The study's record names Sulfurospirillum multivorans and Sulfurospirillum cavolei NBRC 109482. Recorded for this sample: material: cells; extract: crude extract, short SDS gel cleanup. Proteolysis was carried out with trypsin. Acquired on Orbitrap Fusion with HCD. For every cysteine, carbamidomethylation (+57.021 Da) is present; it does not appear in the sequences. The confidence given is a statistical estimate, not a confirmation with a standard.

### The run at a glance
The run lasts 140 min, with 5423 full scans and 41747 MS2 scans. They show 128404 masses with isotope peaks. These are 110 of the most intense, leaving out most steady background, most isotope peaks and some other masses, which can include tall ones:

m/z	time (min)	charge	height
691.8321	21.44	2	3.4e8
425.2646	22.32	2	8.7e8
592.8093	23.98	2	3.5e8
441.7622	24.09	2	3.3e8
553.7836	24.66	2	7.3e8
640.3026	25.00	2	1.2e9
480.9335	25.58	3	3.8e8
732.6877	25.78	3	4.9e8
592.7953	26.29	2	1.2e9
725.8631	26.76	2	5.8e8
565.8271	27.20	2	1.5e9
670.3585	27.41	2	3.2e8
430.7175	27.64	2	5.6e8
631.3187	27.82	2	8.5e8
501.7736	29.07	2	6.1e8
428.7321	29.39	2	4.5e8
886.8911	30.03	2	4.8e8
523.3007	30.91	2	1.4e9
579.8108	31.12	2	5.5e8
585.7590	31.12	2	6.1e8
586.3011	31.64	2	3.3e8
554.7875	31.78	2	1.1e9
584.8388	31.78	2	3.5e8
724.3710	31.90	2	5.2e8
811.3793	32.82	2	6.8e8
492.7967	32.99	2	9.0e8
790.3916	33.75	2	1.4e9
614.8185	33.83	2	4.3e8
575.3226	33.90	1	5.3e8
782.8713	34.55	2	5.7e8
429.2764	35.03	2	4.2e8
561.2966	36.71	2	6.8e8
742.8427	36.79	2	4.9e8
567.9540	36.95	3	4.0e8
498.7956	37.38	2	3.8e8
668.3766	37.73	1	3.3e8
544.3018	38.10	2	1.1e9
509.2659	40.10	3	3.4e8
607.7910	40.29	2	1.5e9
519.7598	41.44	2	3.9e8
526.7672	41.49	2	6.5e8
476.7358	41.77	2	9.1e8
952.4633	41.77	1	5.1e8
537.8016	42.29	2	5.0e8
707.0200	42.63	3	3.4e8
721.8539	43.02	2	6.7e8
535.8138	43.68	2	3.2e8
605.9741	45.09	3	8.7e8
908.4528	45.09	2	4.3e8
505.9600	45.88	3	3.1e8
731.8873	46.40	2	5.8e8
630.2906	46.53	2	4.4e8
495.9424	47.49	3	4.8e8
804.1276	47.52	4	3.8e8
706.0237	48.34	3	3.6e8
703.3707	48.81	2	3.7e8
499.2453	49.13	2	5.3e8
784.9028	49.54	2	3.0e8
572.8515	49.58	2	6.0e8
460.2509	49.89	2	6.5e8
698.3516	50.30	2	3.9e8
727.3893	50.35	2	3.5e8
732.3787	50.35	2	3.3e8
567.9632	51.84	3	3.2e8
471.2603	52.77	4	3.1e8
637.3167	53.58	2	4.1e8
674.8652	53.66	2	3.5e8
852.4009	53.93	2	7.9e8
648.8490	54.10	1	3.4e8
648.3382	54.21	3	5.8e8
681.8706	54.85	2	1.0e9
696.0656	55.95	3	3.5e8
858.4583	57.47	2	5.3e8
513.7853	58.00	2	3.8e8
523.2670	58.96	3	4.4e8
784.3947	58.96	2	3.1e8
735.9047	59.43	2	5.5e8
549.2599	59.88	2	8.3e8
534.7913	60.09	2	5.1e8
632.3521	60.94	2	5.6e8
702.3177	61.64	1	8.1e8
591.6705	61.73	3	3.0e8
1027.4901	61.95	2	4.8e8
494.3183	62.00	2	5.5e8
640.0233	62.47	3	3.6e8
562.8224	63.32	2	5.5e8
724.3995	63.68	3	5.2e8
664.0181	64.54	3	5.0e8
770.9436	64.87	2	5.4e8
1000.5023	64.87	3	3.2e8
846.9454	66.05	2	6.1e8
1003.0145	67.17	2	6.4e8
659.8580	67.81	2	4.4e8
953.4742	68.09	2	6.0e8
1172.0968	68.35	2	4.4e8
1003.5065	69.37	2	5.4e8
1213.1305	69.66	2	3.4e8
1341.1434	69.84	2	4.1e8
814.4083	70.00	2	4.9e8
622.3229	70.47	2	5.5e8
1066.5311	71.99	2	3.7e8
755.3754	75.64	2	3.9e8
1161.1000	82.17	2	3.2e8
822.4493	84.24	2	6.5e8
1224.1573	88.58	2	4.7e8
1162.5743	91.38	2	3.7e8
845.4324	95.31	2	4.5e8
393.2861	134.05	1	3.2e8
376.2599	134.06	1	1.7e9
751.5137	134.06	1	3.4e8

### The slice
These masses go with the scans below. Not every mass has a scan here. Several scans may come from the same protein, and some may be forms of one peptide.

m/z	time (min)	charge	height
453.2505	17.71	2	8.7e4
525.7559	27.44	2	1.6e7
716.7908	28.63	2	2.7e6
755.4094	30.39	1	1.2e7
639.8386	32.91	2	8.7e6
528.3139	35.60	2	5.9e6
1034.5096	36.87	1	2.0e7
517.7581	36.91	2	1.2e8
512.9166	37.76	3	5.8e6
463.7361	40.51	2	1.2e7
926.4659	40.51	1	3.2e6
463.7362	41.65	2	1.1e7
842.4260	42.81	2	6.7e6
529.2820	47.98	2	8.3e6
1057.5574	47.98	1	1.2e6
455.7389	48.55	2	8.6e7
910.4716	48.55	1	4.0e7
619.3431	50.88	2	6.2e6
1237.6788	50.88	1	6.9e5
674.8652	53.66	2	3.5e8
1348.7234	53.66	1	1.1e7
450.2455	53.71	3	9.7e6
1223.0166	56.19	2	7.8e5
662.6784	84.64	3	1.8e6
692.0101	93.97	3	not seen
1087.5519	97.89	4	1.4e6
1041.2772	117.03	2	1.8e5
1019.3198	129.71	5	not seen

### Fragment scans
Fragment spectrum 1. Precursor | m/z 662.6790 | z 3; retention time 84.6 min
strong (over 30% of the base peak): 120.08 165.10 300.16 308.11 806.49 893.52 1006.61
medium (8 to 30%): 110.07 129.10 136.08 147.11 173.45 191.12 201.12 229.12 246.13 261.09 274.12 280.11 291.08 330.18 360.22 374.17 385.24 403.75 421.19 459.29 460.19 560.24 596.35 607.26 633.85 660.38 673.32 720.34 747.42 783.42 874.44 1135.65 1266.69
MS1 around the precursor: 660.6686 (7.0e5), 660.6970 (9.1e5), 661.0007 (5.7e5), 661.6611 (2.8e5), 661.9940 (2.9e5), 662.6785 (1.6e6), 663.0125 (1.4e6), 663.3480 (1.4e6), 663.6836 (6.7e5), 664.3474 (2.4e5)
Leading candidate: FCLADIMELSPIHVNVK 99%
Source protein: Bifunctional enzyme IspD/IspF (ispDF, A0AA86ANH2)
Peak identities: 110.07 (H immonium); 120.08 (F immonium); 129.10 (y1-18); 147.11 (y1); 201.12 (int(LS)); 229.12 (int(DI)); 246.13 (int(CL-28)); 261.09 (int(ME)); 274.12 (int(CL)); 280.11 (a2); 300.16 (int(LAD)); 308.11 (b2); 360.22 (y3); 374.17 (int(IME)); 403.75 (y7^2+); 421.19 (b3); 459.29 (y4); 460.19 (int(CLAD)); 596.35 (y5); 607.26 (b5); 633.85 (y11^2+); 660.38 (int(PIHVNV)); 720.34 (b6); 783.42 (y14^2+); 806.49 (y7); 893.52 (y8); 1006.61 (y9); 1135.65 (y10); 1266.69 (y11)

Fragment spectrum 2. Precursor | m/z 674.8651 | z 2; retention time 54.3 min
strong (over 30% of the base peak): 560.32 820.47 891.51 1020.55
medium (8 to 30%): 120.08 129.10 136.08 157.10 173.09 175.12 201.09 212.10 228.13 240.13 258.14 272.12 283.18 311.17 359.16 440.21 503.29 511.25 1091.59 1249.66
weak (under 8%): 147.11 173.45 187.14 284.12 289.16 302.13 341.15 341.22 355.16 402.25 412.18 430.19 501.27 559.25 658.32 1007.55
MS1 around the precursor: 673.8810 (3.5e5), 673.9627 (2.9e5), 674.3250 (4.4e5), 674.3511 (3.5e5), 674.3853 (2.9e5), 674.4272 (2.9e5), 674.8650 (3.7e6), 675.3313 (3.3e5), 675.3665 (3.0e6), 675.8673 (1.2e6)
Leading candidate: VGTAEAFIGTLNR 99%
Source protein: N-terminal methylation protein (SMUL_2236, A0AA86ANE3)
Peak identities: 120.08 (F immonium); 129.10 (a2); 157.10 (b2); 173.09 (int(TA)); 175.12 (y1); 201.09 (int(AE)); 228.13 (int(LN)); 240.13 (b3-18); 258.14 (b3); 272.12 (int(AEA)); 284.12 (int(TAE-18)); 289.16 (y2); 302.13 (int(TAE)); 311.17 (b4-18); 359.16 (int(GTAE)); 402.25 (y3); 440.21 (b5-18); 503.29 (y4); 511.25 (b6-18); 560.32 (y5); 658.32 (b7-18); 820.47 (y7); 891.51 (y8); 1020.55 (y9); 1091.59 (y10); 1249.66 (y12)

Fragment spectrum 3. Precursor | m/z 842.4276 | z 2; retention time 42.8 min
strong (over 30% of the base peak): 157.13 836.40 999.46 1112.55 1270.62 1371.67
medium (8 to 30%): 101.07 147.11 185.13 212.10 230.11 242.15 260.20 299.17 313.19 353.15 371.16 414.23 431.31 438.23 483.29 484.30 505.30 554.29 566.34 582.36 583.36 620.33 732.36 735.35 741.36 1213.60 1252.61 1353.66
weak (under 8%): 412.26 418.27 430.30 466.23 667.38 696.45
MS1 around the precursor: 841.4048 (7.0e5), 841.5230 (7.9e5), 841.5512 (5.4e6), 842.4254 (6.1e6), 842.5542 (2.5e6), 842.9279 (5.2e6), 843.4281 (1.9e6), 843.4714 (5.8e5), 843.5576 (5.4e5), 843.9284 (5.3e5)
Leading candidate: ALQTGTIYTDDSSAIK 99%
Source protein: Bifunctional enzyme IspD/IspF (ispDF, A0AA86ANH2)
Peak identities: 101.07 (Q immonium); 147.11 (y1); 157.13 (a2); 185.13 (b2); 212.10 (int(QT-18)); 230.11 (int(QT)); 242.15 (int(LQ)); 260.20 (y2); 313.19 (b3); 414.23 (b4); 418.27 (y4); 505.30 (y5); 554.29 (b6-18); 620.33 (y6); 667.38 (b7-18); 735.35 (y7); 741.36 (y14-18^2+); 836.40 (y8); 999.46 (y9); 1112.55 (y10); 1213.60 (y11); 1252.61 (y12-18); 1270.62 (y12); 1353.66 (y13-18); 1371.67 (y13)

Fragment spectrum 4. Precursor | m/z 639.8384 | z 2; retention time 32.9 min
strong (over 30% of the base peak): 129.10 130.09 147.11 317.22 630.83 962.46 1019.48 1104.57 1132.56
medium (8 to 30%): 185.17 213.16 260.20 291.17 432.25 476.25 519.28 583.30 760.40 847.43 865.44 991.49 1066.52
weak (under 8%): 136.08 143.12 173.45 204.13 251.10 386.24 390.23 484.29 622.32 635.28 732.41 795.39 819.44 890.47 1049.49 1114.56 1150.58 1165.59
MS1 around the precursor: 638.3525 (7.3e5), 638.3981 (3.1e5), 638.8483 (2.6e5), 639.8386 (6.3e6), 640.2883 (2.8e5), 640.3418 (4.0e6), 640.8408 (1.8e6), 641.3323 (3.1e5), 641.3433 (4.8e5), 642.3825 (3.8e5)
Leading candidate: LVDRVVM(ox)GMSR 50%; alternatively LVDRVVMGM(ox)SR 35%; alternatively other 15%
Source protein: NADH-quinone oxidoreductase subunit L (CFH80_08520, A0A2D3W5Q7)
Peak identities under the best match: 185.17 (a2); 213.16 (b2); 476.25 (y8^2+); 484.29 (b4); 583.30 (y10^2+); 630.83 (p-18^2+); 795.39 (y7); 1049.49 (y9-17); 1066.52 (y9); 1165.59 (y10)

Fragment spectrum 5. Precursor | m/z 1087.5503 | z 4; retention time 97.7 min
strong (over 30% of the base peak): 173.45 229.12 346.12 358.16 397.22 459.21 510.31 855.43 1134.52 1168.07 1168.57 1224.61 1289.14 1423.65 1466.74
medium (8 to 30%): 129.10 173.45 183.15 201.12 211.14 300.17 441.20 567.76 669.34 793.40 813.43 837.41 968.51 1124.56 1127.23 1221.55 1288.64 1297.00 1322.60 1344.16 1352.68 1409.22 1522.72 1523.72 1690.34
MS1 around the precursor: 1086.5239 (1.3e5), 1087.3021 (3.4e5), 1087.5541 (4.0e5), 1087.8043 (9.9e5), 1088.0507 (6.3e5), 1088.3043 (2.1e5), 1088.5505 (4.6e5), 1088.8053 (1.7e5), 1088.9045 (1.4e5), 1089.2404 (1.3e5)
Leading candidate: IDETPLWLFATQNLQQLSSFQHIIVTTSPDEHFYAQK at M+1 65%; alternatively IDETPLWLFATQN(deam)LQQLSSFQHIIVTTSPDEHFYAQK 30%
Source protein: Bifunctional enzyme IspD/IspF (ispDF, A0AA86ANH2)
Peak identities under the best match: 129.10 (y1-18); 183.15 (int(PL-28)); 201.12 (a2); 211.14 (int(PL)); 229.12 (b2); 300.17 (int(LW)); 346.12 (int(DET)); 358.16 (b3); 397.22 (int(PLW)); 441.20 (b4-18); 459.21 (b4); 510.31 (int(PLWL)); 567.76 (y9^2+); 669.34 (b6); 793.40 (y6); 837.41 (b7-18); 855.43 (b7); 968.51 (b8); 1124.56 (y19^2+); 1134.52 (y9); 1168.07 (y20^2+); 1168.57 (y20^2+ iso1); 1221.55 (y10); 1224.61 (y21^2+); 1288.64 (y22^2+); 1289.14 (y22^2+ iso1); 1322.60 (y11); 1344.16 (y23-17^2+); 1352.68 (y23^2+); 1409.22 (y24^2+); 1423.65 (y12); 1522.72 (y13); 1523.72 (y13 iso1)

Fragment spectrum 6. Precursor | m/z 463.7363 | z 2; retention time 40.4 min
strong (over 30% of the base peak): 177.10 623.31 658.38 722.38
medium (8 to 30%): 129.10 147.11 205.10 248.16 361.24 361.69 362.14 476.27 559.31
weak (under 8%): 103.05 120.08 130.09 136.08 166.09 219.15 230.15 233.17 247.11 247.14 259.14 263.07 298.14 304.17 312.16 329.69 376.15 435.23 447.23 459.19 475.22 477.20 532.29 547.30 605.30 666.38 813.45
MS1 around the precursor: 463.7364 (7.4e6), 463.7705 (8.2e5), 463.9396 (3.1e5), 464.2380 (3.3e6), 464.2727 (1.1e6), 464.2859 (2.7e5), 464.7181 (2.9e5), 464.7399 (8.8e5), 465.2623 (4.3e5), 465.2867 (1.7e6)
Leading candidate: GFVM(ox)DLTK 99%
Source protein: N-terminal methylation protein (SMUL_2236, A0AA86ANE3)
Peak identities: 120.08 (F immonium); 129.10 (y1-18); 130.09 (y1-17); 147.11 (y1); 177.10 (a2); 205.10 (b2); 219.15 (int(FV-28)); 230.15 (y2-18); 247.11 (int(VM(ox))); 247.14 (int(FV)); 248.16 (y2); 263.07 (int(M(ox)D)); 304.17 (b3); 312.16 (y5^2+); 329.69 (y6-64^2+); 361.24 (y3); 361.69 (y6^2+); 362.14 (int(VM(ox)D)); 376.15 (int(M(ox)DL)); 435.23 (y7^2+); 475.22 (int(VM(ox)DL)); 476.27 (y4); 477.20 (int(M(ox)DLT)); 559.31 (y5-64); 605.30 (y5-18); 623.31 (y5); 658.38 (y6-64); 722.38 (y6)

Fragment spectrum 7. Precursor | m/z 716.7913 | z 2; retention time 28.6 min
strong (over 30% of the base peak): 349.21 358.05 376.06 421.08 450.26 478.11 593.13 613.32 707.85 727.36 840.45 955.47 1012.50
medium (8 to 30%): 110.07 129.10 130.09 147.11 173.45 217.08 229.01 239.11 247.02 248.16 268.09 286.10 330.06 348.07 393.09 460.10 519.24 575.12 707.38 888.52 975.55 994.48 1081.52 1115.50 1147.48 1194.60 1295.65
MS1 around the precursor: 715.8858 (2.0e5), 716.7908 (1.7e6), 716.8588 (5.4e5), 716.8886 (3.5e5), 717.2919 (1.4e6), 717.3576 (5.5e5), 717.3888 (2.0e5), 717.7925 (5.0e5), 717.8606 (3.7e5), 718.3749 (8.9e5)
Leading candidate: unknown

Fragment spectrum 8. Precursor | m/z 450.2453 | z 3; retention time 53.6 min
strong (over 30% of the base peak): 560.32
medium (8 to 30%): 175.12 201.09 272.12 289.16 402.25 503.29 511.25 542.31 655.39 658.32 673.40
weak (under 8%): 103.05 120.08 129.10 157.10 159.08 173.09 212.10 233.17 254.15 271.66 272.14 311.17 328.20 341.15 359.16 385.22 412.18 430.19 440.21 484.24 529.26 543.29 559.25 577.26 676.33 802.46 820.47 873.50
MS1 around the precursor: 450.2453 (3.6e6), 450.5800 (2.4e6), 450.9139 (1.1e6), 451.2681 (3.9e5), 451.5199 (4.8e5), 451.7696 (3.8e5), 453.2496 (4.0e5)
Same neutral mass as scan 2, at another charge. Shared peaks include that scan's b2, y1, y2, y3, y4, y5 and y7.
Leading candidate: VGTAEAFIGTLNR 99%
Source protein: N-terminal methylation protein (SMUL_2236, A0AA86ANE3)
Peak identities: 120.08 (F immonium); 129.10 (a2); 157.10 (b2); 159.08 (int(GT)); 173.09 (int(TA)); 175.12 (y1); 201.09 (int(AE)); 271.66 (y5-18^2+); 272.12 (int(AEA)); 272.14 (y2-17); 289.16 (y2); 311.17 (b4-18); 328.20 (y6-18^2+); 359.16 (int(GTAE)); 385.22 (y3-17); 402.25 (y3); 440.21 (b5-18); 503.29 (y4); 511.25 (b6-18); 529.26 (b6); 542.31 (y5-18); 543.29 (y5-17); 560.32 (y5); 655.39 (y6-18); 658.32 (b7-18); 673.40 (y6); 676.33 (b7); 802.46 (y7-18); 820.47 (y7); 873.50 (y8-18)

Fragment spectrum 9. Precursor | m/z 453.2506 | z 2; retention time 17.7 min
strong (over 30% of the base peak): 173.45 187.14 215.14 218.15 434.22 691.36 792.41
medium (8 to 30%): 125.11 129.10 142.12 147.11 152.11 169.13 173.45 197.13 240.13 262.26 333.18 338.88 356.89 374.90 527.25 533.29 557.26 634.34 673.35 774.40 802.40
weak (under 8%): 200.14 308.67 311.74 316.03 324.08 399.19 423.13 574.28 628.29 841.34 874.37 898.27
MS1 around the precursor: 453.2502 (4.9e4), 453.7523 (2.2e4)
Leading candidate: LTGTVTDAK 99%
Source protein: N-terminal methylation protein (SMUL_2236, A0AA86ANE3)
Peak identities: 129.10 (y1-18); 147.11 (y1); 187.14 (a2); 197.13 (b2-18); 200.14 (y2-18); 215.14 (b2); 218.15 (y2); 308.67 (y6-18^2+); 333.18 (y3); 434.22 (y4); 533.29 (y5); 634.34 (y6); 673.35 (y7-18); 691.36 (y7); 774.40 (y8-18); 792.41 (y8)

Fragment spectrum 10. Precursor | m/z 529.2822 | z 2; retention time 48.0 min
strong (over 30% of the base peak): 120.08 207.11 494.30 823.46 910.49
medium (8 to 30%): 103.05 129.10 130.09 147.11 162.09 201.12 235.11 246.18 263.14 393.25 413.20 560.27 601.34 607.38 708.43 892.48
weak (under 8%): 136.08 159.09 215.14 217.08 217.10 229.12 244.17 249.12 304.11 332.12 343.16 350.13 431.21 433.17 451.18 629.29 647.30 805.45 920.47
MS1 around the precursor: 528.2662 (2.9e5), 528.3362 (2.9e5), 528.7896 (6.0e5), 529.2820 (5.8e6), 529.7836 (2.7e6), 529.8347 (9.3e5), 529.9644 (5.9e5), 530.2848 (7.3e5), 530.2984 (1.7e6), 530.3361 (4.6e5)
Leading candidate: FSDTITFVK 99%
Source protein: Bifunctional enzyme IspD/IspF (ispDF, A0AA86ANH2)
Peak identities: 120.08 (F immonium); 129.10 (y1-18); 130.09 (y1-17); 147.11 (y1); 207.11 (a2); 215.14 (int(TI)); 217.08 (int(DT)); 217.10 (b2-18); 235.11 (b2); 246.18 (y2); 249.12 (int(TF)); 304.11 (int(SDT)); 332.12 (b3-18); 350.13 (b3); 393.25 (y3); 431.21 (int(DTIT)); 433.17 (b4-18); 451.18 (b4); 494.30 (y4); 607.38 (y5); 647.30 (b6-18); 708.43 (y6); 805.45 (y7-18); 823.46 (y7); 892.48 (y8-18); 910.49 (y8)

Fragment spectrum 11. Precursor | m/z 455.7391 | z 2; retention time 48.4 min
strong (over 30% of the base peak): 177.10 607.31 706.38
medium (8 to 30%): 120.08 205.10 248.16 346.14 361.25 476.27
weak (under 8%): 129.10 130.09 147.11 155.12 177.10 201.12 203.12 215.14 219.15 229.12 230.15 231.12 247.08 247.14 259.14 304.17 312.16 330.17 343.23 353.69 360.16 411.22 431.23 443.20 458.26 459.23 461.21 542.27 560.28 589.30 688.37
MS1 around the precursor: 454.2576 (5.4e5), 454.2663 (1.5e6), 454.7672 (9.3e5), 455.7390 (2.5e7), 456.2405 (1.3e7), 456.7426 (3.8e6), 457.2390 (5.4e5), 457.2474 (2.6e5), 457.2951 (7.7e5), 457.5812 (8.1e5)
Against scan 6, the neutral mass is about 15.99 Da lighter. The peaks in common include that scan's b2, b3, y1, y2, y3 and y4. Shifted by that mass, divided by the ion's charge: scan 6's y5 to 607.31, y6 to 706.38, y6^2+ to 353.69.
Leading candidate: GFVMDLTK 99%
Source protein: N-terminal methylation protein (SMUL_2236, A0AA86ANE3)
Peak identities: 120.08 (F immonium); 129.10 (y1-18); 130.09 (y1-17); 147.11 (y1); 177.10 (a2); 201.12 (int(DL-28)); 203.12 (int(VM-28)); 205.10 (b2); 215.14 (int(LT)); 219.15 (int(FV-28)); 229.12 (int(DL)); 230.15 (y2-18); 231.12 (int(VM)); 247.08 (int(MD)); 247.14 (int(FV)); 248.16 (y2); 304.17 (b3); 312.16 (int(DLT-18)); 330.17 (int(DLT)); 343.23 (y3-18); 346.14 (int(VMD)); 353.69 (y6^2+); 360.16 (int(MDL)); 361.25 (y3); 458.26 (y4-18); 459.23 (int(VMDL)); 461.21 (int(MDLT)); 476.27 (y4); 589.30 (y5-18); 607.31 (y5); 688.37 (y6-18); 706.38 (y6)

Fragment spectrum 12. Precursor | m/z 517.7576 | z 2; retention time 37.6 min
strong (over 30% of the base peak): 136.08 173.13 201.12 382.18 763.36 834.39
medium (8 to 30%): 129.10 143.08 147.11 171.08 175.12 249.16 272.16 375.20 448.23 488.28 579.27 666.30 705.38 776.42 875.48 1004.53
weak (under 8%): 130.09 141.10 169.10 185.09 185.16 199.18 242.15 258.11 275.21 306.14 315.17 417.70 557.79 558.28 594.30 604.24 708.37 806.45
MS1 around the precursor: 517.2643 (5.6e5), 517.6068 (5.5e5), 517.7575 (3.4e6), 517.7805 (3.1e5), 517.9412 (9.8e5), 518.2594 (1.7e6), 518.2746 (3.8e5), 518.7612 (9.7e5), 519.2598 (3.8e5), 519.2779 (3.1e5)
Leading candidate: TVAPSMWSR 99%
Source protein: N-terminal methylation protein (SMUL_2236, A0AA86ANE3)
Peak identities: 141.10 (int(AP-28)); 169.10 (int(AP)); 173.13 (a2); 175.12 (y1); 185.09 (int(PS)); 201.12 (b2); 272.16 (b3); 382.18 (y6^2+); 417.70 (y7^2+); 448.23 (y3); 579.27 (y4); 666.30 (y5); 763.36 (y6); 834.39 (y7)
Probably mixed in: AAYLQEVASVDEKK (3+, m/z 517.61): 143.08 (b2); 147.11 (y1); 275.21 (y2); 306.14 (b3); 705.38 (y6); 776.42 (y7); 875.48 (y8); 1004.53 (y9)

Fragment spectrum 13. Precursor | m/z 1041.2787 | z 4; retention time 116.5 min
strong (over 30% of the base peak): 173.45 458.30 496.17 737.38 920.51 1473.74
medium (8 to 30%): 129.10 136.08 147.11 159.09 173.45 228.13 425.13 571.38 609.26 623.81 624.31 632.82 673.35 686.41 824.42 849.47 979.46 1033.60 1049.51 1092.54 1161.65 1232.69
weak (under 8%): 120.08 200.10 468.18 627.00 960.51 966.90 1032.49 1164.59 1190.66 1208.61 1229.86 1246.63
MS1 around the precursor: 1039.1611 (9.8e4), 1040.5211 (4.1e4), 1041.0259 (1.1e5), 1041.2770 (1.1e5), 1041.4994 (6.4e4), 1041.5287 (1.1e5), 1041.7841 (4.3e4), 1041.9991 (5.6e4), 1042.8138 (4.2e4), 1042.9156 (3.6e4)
Leading candidate: unidentified

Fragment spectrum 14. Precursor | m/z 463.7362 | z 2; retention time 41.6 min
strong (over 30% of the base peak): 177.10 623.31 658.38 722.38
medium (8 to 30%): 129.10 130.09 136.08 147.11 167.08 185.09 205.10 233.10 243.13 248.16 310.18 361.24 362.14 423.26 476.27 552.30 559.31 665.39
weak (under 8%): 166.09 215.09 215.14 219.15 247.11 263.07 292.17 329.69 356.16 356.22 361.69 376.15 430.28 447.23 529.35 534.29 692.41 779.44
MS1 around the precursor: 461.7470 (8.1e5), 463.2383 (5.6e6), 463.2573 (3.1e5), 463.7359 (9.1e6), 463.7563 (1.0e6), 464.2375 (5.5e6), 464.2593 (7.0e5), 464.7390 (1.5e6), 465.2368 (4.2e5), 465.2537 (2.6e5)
Same precursor as scan 6. Shared peaks include scan 6's b2, y1, y2, y3, y4, y5, y6 and y6^2+.
Leading candidate: GFVM(ox)DLTK 99%
Source protein: N-terminal methylation protein (SMUL_2236, A0AA86ANE3)
Peak identities: 129.10 (y1-18); 130.09 (y1-17); 147.11 (y1); 177.10 (a2); 205.10 (b2); 215.14 (int(LT)); 247.11 (int(VM(ox))); 248.16 (y2); 263.07 (int(M(ox)D)); 329.69 (y6-64^2+); 361.24 (y3); 361.69 (y6^2+); 362.14 (int(VM(ox)D)); 376.15 (int(M(ox)DL)); 476.27 (y4); 559.31 (y5-64); 623.31 (y5); 658.38 (y6-64); 722.38 (y6)

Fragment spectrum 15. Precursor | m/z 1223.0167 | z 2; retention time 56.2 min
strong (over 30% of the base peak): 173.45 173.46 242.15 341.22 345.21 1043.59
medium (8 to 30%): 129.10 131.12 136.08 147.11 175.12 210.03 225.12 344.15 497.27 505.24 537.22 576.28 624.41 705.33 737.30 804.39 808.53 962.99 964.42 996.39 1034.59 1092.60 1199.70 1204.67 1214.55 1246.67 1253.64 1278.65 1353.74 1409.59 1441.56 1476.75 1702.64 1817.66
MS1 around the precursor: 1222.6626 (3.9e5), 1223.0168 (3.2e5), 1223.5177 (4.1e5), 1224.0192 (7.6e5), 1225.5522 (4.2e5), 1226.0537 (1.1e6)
Leading candidate: no confident match

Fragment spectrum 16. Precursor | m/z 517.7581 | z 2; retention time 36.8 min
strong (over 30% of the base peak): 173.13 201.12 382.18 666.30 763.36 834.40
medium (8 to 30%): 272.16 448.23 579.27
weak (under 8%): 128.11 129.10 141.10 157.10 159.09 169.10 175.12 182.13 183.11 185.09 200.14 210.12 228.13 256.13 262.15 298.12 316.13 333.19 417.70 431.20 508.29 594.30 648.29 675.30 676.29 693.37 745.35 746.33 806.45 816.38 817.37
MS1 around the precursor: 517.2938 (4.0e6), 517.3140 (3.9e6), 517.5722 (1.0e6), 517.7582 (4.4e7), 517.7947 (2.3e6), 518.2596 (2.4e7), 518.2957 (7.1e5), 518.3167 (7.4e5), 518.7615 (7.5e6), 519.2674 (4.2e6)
Same precursor as scan 12. The peaks in common include that scan's y1, y3, y4, y5, y6, y6^2+, y7 and y7^2+.
Leading candidate: TVAPSMWSR 99%
Source protein: N-terminal methylation protein (SMUL_2236, A0AA86ANE3)
Peak identities: 141.10 (int(AP-28)); 157.10 (int(PS-28)); 159.09 (W immonium); 169.10 (int(AP)); 173.13 (a2); 175.12 (y1); 183.11 (b2-18); 185.09 (int(PS)); 201.12 (b2); 256.13 (int(APS)); 262.15 (y2); 272.16 (b3); 298.12 (int(PSM-18)); 316.13 (int(PSM)); 382.18 (y6^2+); 417.70 (y7^2+); 431.20 (y3-17); 448.23 (y3); 579.27 (y4); 648.29 (y5-18); 666.30 (y5); 745.35 (y6-18); 746.33 (y6-17); 763.36 (y6); 816.38 (y7-18); 817.37 (y7-17); 834.40 (y7)

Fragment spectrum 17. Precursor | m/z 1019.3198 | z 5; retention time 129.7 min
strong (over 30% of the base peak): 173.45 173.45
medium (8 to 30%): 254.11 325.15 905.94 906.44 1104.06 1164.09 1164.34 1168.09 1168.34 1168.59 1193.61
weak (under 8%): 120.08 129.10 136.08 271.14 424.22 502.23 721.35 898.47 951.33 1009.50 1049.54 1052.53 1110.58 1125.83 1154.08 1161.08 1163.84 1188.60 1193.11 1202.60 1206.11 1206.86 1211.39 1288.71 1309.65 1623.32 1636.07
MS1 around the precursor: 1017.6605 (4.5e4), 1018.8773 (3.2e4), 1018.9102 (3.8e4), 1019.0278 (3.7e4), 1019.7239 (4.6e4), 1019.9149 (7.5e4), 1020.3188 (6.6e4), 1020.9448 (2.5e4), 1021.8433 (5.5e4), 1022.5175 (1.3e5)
Leading candidate: unassigned

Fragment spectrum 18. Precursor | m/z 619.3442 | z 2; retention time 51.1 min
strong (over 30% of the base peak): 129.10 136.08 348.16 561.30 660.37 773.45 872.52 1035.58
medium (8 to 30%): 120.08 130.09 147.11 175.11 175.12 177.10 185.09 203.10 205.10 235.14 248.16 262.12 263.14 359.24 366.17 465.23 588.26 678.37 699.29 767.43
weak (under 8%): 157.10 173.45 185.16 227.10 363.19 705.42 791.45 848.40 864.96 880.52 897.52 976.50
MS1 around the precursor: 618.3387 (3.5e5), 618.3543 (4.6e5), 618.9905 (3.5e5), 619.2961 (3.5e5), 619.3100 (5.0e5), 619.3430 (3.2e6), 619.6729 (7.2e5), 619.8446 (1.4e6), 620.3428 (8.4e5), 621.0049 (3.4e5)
Leading candidate: TTYVLVSDIAR 99%
Source protein: Bifunctional enzyme IspD/IspF (ispDF, A0AA86ANH2)
Peak identities: 136.08 (Y immonium); 175.11 (a2); 175.12 (y1); 185.09 (b2-18); 203.10 (b2); 235.14 (int(YV-28)); 263.14 (int(YV)); 348.16 (b3-18); 359.24 (y3); 366.17 (b3); 465.23 (b4); 561.30 (y5); 660.37 (y6); 773.45 (y7); 872.52 (y8); 1035.58 (y9)

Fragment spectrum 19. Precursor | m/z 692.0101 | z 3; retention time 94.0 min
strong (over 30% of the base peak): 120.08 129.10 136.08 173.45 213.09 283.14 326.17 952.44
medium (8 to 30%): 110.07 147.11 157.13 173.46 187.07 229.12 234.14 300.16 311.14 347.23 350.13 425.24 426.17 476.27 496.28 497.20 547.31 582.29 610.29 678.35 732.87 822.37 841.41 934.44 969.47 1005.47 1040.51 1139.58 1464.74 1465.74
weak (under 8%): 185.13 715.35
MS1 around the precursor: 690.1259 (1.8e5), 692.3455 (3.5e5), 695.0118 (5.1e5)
Leading candidate: FYDALPDIVAQYMAEISK 75%; alternatively other 25%
Peak identities: 120.08 (F immonium); 129.10 (y1-18); 136.08 (Y immonium); 147.11 (y1); 157.13 (int(AL-28)); 185.13 (int(AL)); 187.07 (int(DA)); 213.09 (int(PD)); 229.12 (int(DI)); 234.14 (y2); 283.14 (a2); 300.16 (int(DAL)); 311.14 (b2); 326.17 (int(LPD)); 347.23 (y3); 350.13 (int(YDA)); 425.24 (int(PDIV)); 426.17 (b3); 476.27 (y4); 496.28 (int(PDIVA)); 497.20 (b4); 547.31 (y5); 582.29 (a5); 610.29 (b5); 678.35 (y6); 732.87 (y13^2+); 822.37 (b7); 841.41 (y7); 952.44 (y8-17); 969.47 (y8); 1040.51 (y9); 1139.58 (y10); 1464.74 (y13); 1465.74 (y13 iso1)

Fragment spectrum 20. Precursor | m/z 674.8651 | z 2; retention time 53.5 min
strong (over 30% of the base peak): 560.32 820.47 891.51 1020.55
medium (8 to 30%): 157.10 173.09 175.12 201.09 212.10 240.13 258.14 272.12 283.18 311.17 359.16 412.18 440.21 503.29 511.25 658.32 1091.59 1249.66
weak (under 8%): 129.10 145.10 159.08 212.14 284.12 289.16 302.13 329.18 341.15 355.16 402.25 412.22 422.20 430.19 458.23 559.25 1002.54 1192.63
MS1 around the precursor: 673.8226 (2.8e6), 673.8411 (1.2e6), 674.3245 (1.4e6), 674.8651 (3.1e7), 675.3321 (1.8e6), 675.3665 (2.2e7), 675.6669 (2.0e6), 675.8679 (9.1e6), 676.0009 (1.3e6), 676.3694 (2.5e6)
The same precursor as scan 2. The peaks in common include scan 2's y3, y4, y5, y7, y8, y9, y10 and y12.
Leading candidate: VGTAEAFIGTLNR 99%
Source protein: N-terminal methylation protein (SMUL_2236, A0AA86ANE3)
Peak identities: 129.10 (a2); 145.10 (int(TA-28)); 157.10 (b2); 159.08 (int(GT)); 173.09 (int(TA)); 175.12 (y1); 201.09 (int(AE)); 240.13 (b3-18); 258.14 (b3); 272.12 (int(AEA)); 284.12 (int(TAE-18)); 289.16 (y2); 302.13 (int(TAE)); 311.17 (b4-18); 329.18 (b4); 359.16 (int(GTAE)); 402.25 (y3); 440.21 (b5-18); 458.23 (b5); 503.29 (y4); 511.25 (b6-18); 560.32 (y5); 658.32 (b7-18); 820.47 (y7); 891.51 (y8); 1002.54 (y9-18); 1020.55 (y9); 1091.59 (y10); 1192.63 (y11); 1249.66 (y12)

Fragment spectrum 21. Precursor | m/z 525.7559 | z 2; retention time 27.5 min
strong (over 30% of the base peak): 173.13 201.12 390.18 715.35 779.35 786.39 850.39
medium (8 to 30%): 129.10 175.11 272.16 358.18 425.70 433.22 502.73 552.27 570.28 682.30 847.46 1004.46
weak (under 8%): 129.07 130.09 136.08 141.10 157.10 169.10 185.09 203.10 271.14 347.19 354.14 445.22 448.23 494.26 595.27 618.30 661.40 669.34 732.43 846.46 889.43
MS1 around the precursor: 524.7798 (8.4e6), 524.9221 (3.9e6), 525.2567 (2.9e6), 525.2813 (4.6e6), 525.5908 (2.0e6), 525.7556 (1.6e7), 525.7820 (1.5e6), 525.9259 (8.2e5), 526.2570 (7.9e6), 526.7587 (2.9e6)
Compared with scan 16, this peptide measures about 16.00 Da heavier. Recurring here: scan 16's b2, b3 and y3. Shifted by that mass, divided by the ion's charge: scan 16's y4 to 595.27, y5 to 682.30, y6 to 779.35, y6^2+ to 390.18, y7 to 850.39.
Leading candidate: TVAPSM(ox)WSR 99%
Source protein: N-terminal methylation protein (SMUL_2236, A0AA86ANE3)
Peak identities: 141.10 (int(AP-28)); 157.10 (int(PS-28)); 169.10 (int(AP)); 173.13 (a2); 185.09 (int(PS)); 201.12 (b2); 272.16 (b3); 358.18 (y6-64^2+); 390.18 (y6^2+); 425.70 (y7^2+); 448.23 (y3); 595.27 (y4); 618.30 (y5-64); 682.30 (y5); 715.35 (y6-64); 779.35 (y6); 786.39 (y7-64); 850.39 (y7)

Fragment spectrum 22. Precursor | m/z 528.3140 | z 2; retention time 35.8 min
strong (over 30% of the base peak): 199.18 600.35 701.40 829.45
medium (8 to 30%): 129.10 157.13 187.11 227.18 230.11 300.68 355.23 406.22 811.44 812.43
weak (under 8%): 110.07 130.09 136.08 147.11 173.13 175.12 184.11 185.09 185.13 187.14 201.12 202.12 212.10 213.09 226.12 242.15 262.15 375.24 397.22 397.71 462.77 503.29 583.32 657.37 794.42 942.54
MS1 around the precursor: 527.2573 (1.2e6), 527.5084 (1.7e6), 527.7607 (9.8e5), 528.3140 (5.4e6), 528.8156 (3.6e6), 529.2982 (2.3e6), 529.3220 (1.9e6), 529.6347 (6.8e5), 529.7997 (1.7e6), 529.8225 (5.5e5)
Leading candidate: LIQTPQLSR 99%
Source protein: Bifunctional enzyme IspD/IspF (ispDF, A0AA86ANH2)
Peak identities: 173.13 (int(LS-28)); 175.12 (y1); 199.18 (a2); 201.12 (int(LS)); 202.12 (int(QT-28)); 212.10 (int(QT-18)); 226.12 (int(PQ)); 227.18 (b2); 230.11 (int(QT)); 242.15 (int(IQ)); 262.15 (y2); 300.68 (y5^2+); 355.23 (b3); 375.24 (y3); 406.22 (y7-18^2+); 462.77 (y8-18^2+); 503.29 (y4); 583.32 (y5-17); 600.35 (y5); 701.40 (y6); 811.44 (y7-18); 812.43 (y7-17); 829.45 (y7); 942.54 (y8)

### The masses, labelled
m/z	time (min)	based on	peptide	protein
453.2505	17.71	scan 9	LTGTVTDAK	N-terminal methylation protein (A0AA86ANE3)
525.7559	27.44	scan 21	TVAPSM(ox)WSR	N-terminal methylation protein (A0AA86ANE3)
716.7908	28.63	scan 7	unknown	-
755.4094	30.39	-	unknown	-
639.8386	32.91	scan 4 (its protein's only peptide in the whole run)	LVDRVVM(ox)GMSR (site uncertain)	NADH-quinone oxidoreductase subunit L (A0A2D3W5Q7) (rests on one peptide)
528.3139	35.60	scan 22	LIQTPQLSR	ispDF
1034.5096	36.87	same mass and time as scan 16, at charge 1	TVAPSMWSR	N-terminal methylation protein (A0AA86ANE3)
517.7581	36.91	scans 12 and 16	TVAPSMWSR	N-terminal methylation protein (A0AA86ANE3)
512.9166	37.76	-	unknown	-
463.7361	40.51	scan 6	GFVM(ox)DLTK	N-terminal methylation protein (A0AA86ANE3)
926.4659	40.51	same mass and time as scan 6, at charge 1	GFVM(ox)DLTK	N-terminal methylation protein (A0AA86ANE3)
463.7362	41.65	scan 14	GFVM(ox)DLTK	N-terminal methylation protein (A0AA86ANE3)
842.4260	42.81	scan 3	ALQTGTIYTDDSSAIK	ispDF
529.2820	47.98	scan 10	FSDTITFVK	ispDF
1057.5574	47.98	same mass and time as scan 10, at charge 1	FSDTITFVK	ispDF
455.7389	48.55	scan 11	GFVMDLTK	N-terminal methylation protein (A0AA86ANE3)
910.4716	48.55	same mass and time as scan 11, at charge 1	GFVMDLTK	N-terminal methylation protein (A0AA86ANE3)
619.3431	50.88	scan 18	TTYVLVSDIAR	ispDF
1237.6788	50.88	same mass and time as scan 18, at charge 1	TTYVLVSDIAR	ispDF
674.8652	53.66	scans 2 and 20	VGTAEAFIGTLNR	N-terminal methylation protein (A0AA86ANE3)
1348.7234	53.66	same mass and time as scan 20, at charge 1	VGTAEAFIGTLNR	N-terminal methylation protein (A0AA86ANE3)
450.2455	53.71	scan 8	VGTAEAFIGTLNR	N-terminal methylation protein (A0AA86ANE3)
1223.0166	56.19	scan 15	unknown	-
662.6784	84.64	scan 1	FCLADIMELSPIHVNVK	ispDF
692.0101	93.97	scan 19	FYDALPDIVAQYMAEISK (uncertain)	-
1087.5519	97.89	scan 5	IDETPLWLFATQNLQQLSSFQHIIVTTSPDEHFYAQK at M+1 (uncertain)	ispDF
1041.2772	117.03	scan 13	unknown	-
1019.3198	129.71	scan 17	unknown	-

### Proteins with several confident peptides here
- Scans 1, 3, 5, 10, 18 and 22: 6 peptides of Bifunctional enzyme IspD/IspF (ispDF, A0AA86ANH2). These scans cover residues 41-86, 104-114, 159-167, 174-189 and 339-355 of its 387 residues.
- Scans 2, 6, 8, 9, 11, 12, 14, 16, 20 and 21: 4 peptides of N-terminal methylation protein (SMUL_2236, A0AA86ANE3). These scans cover residues 28-58 and 89-96 of its 148 residues.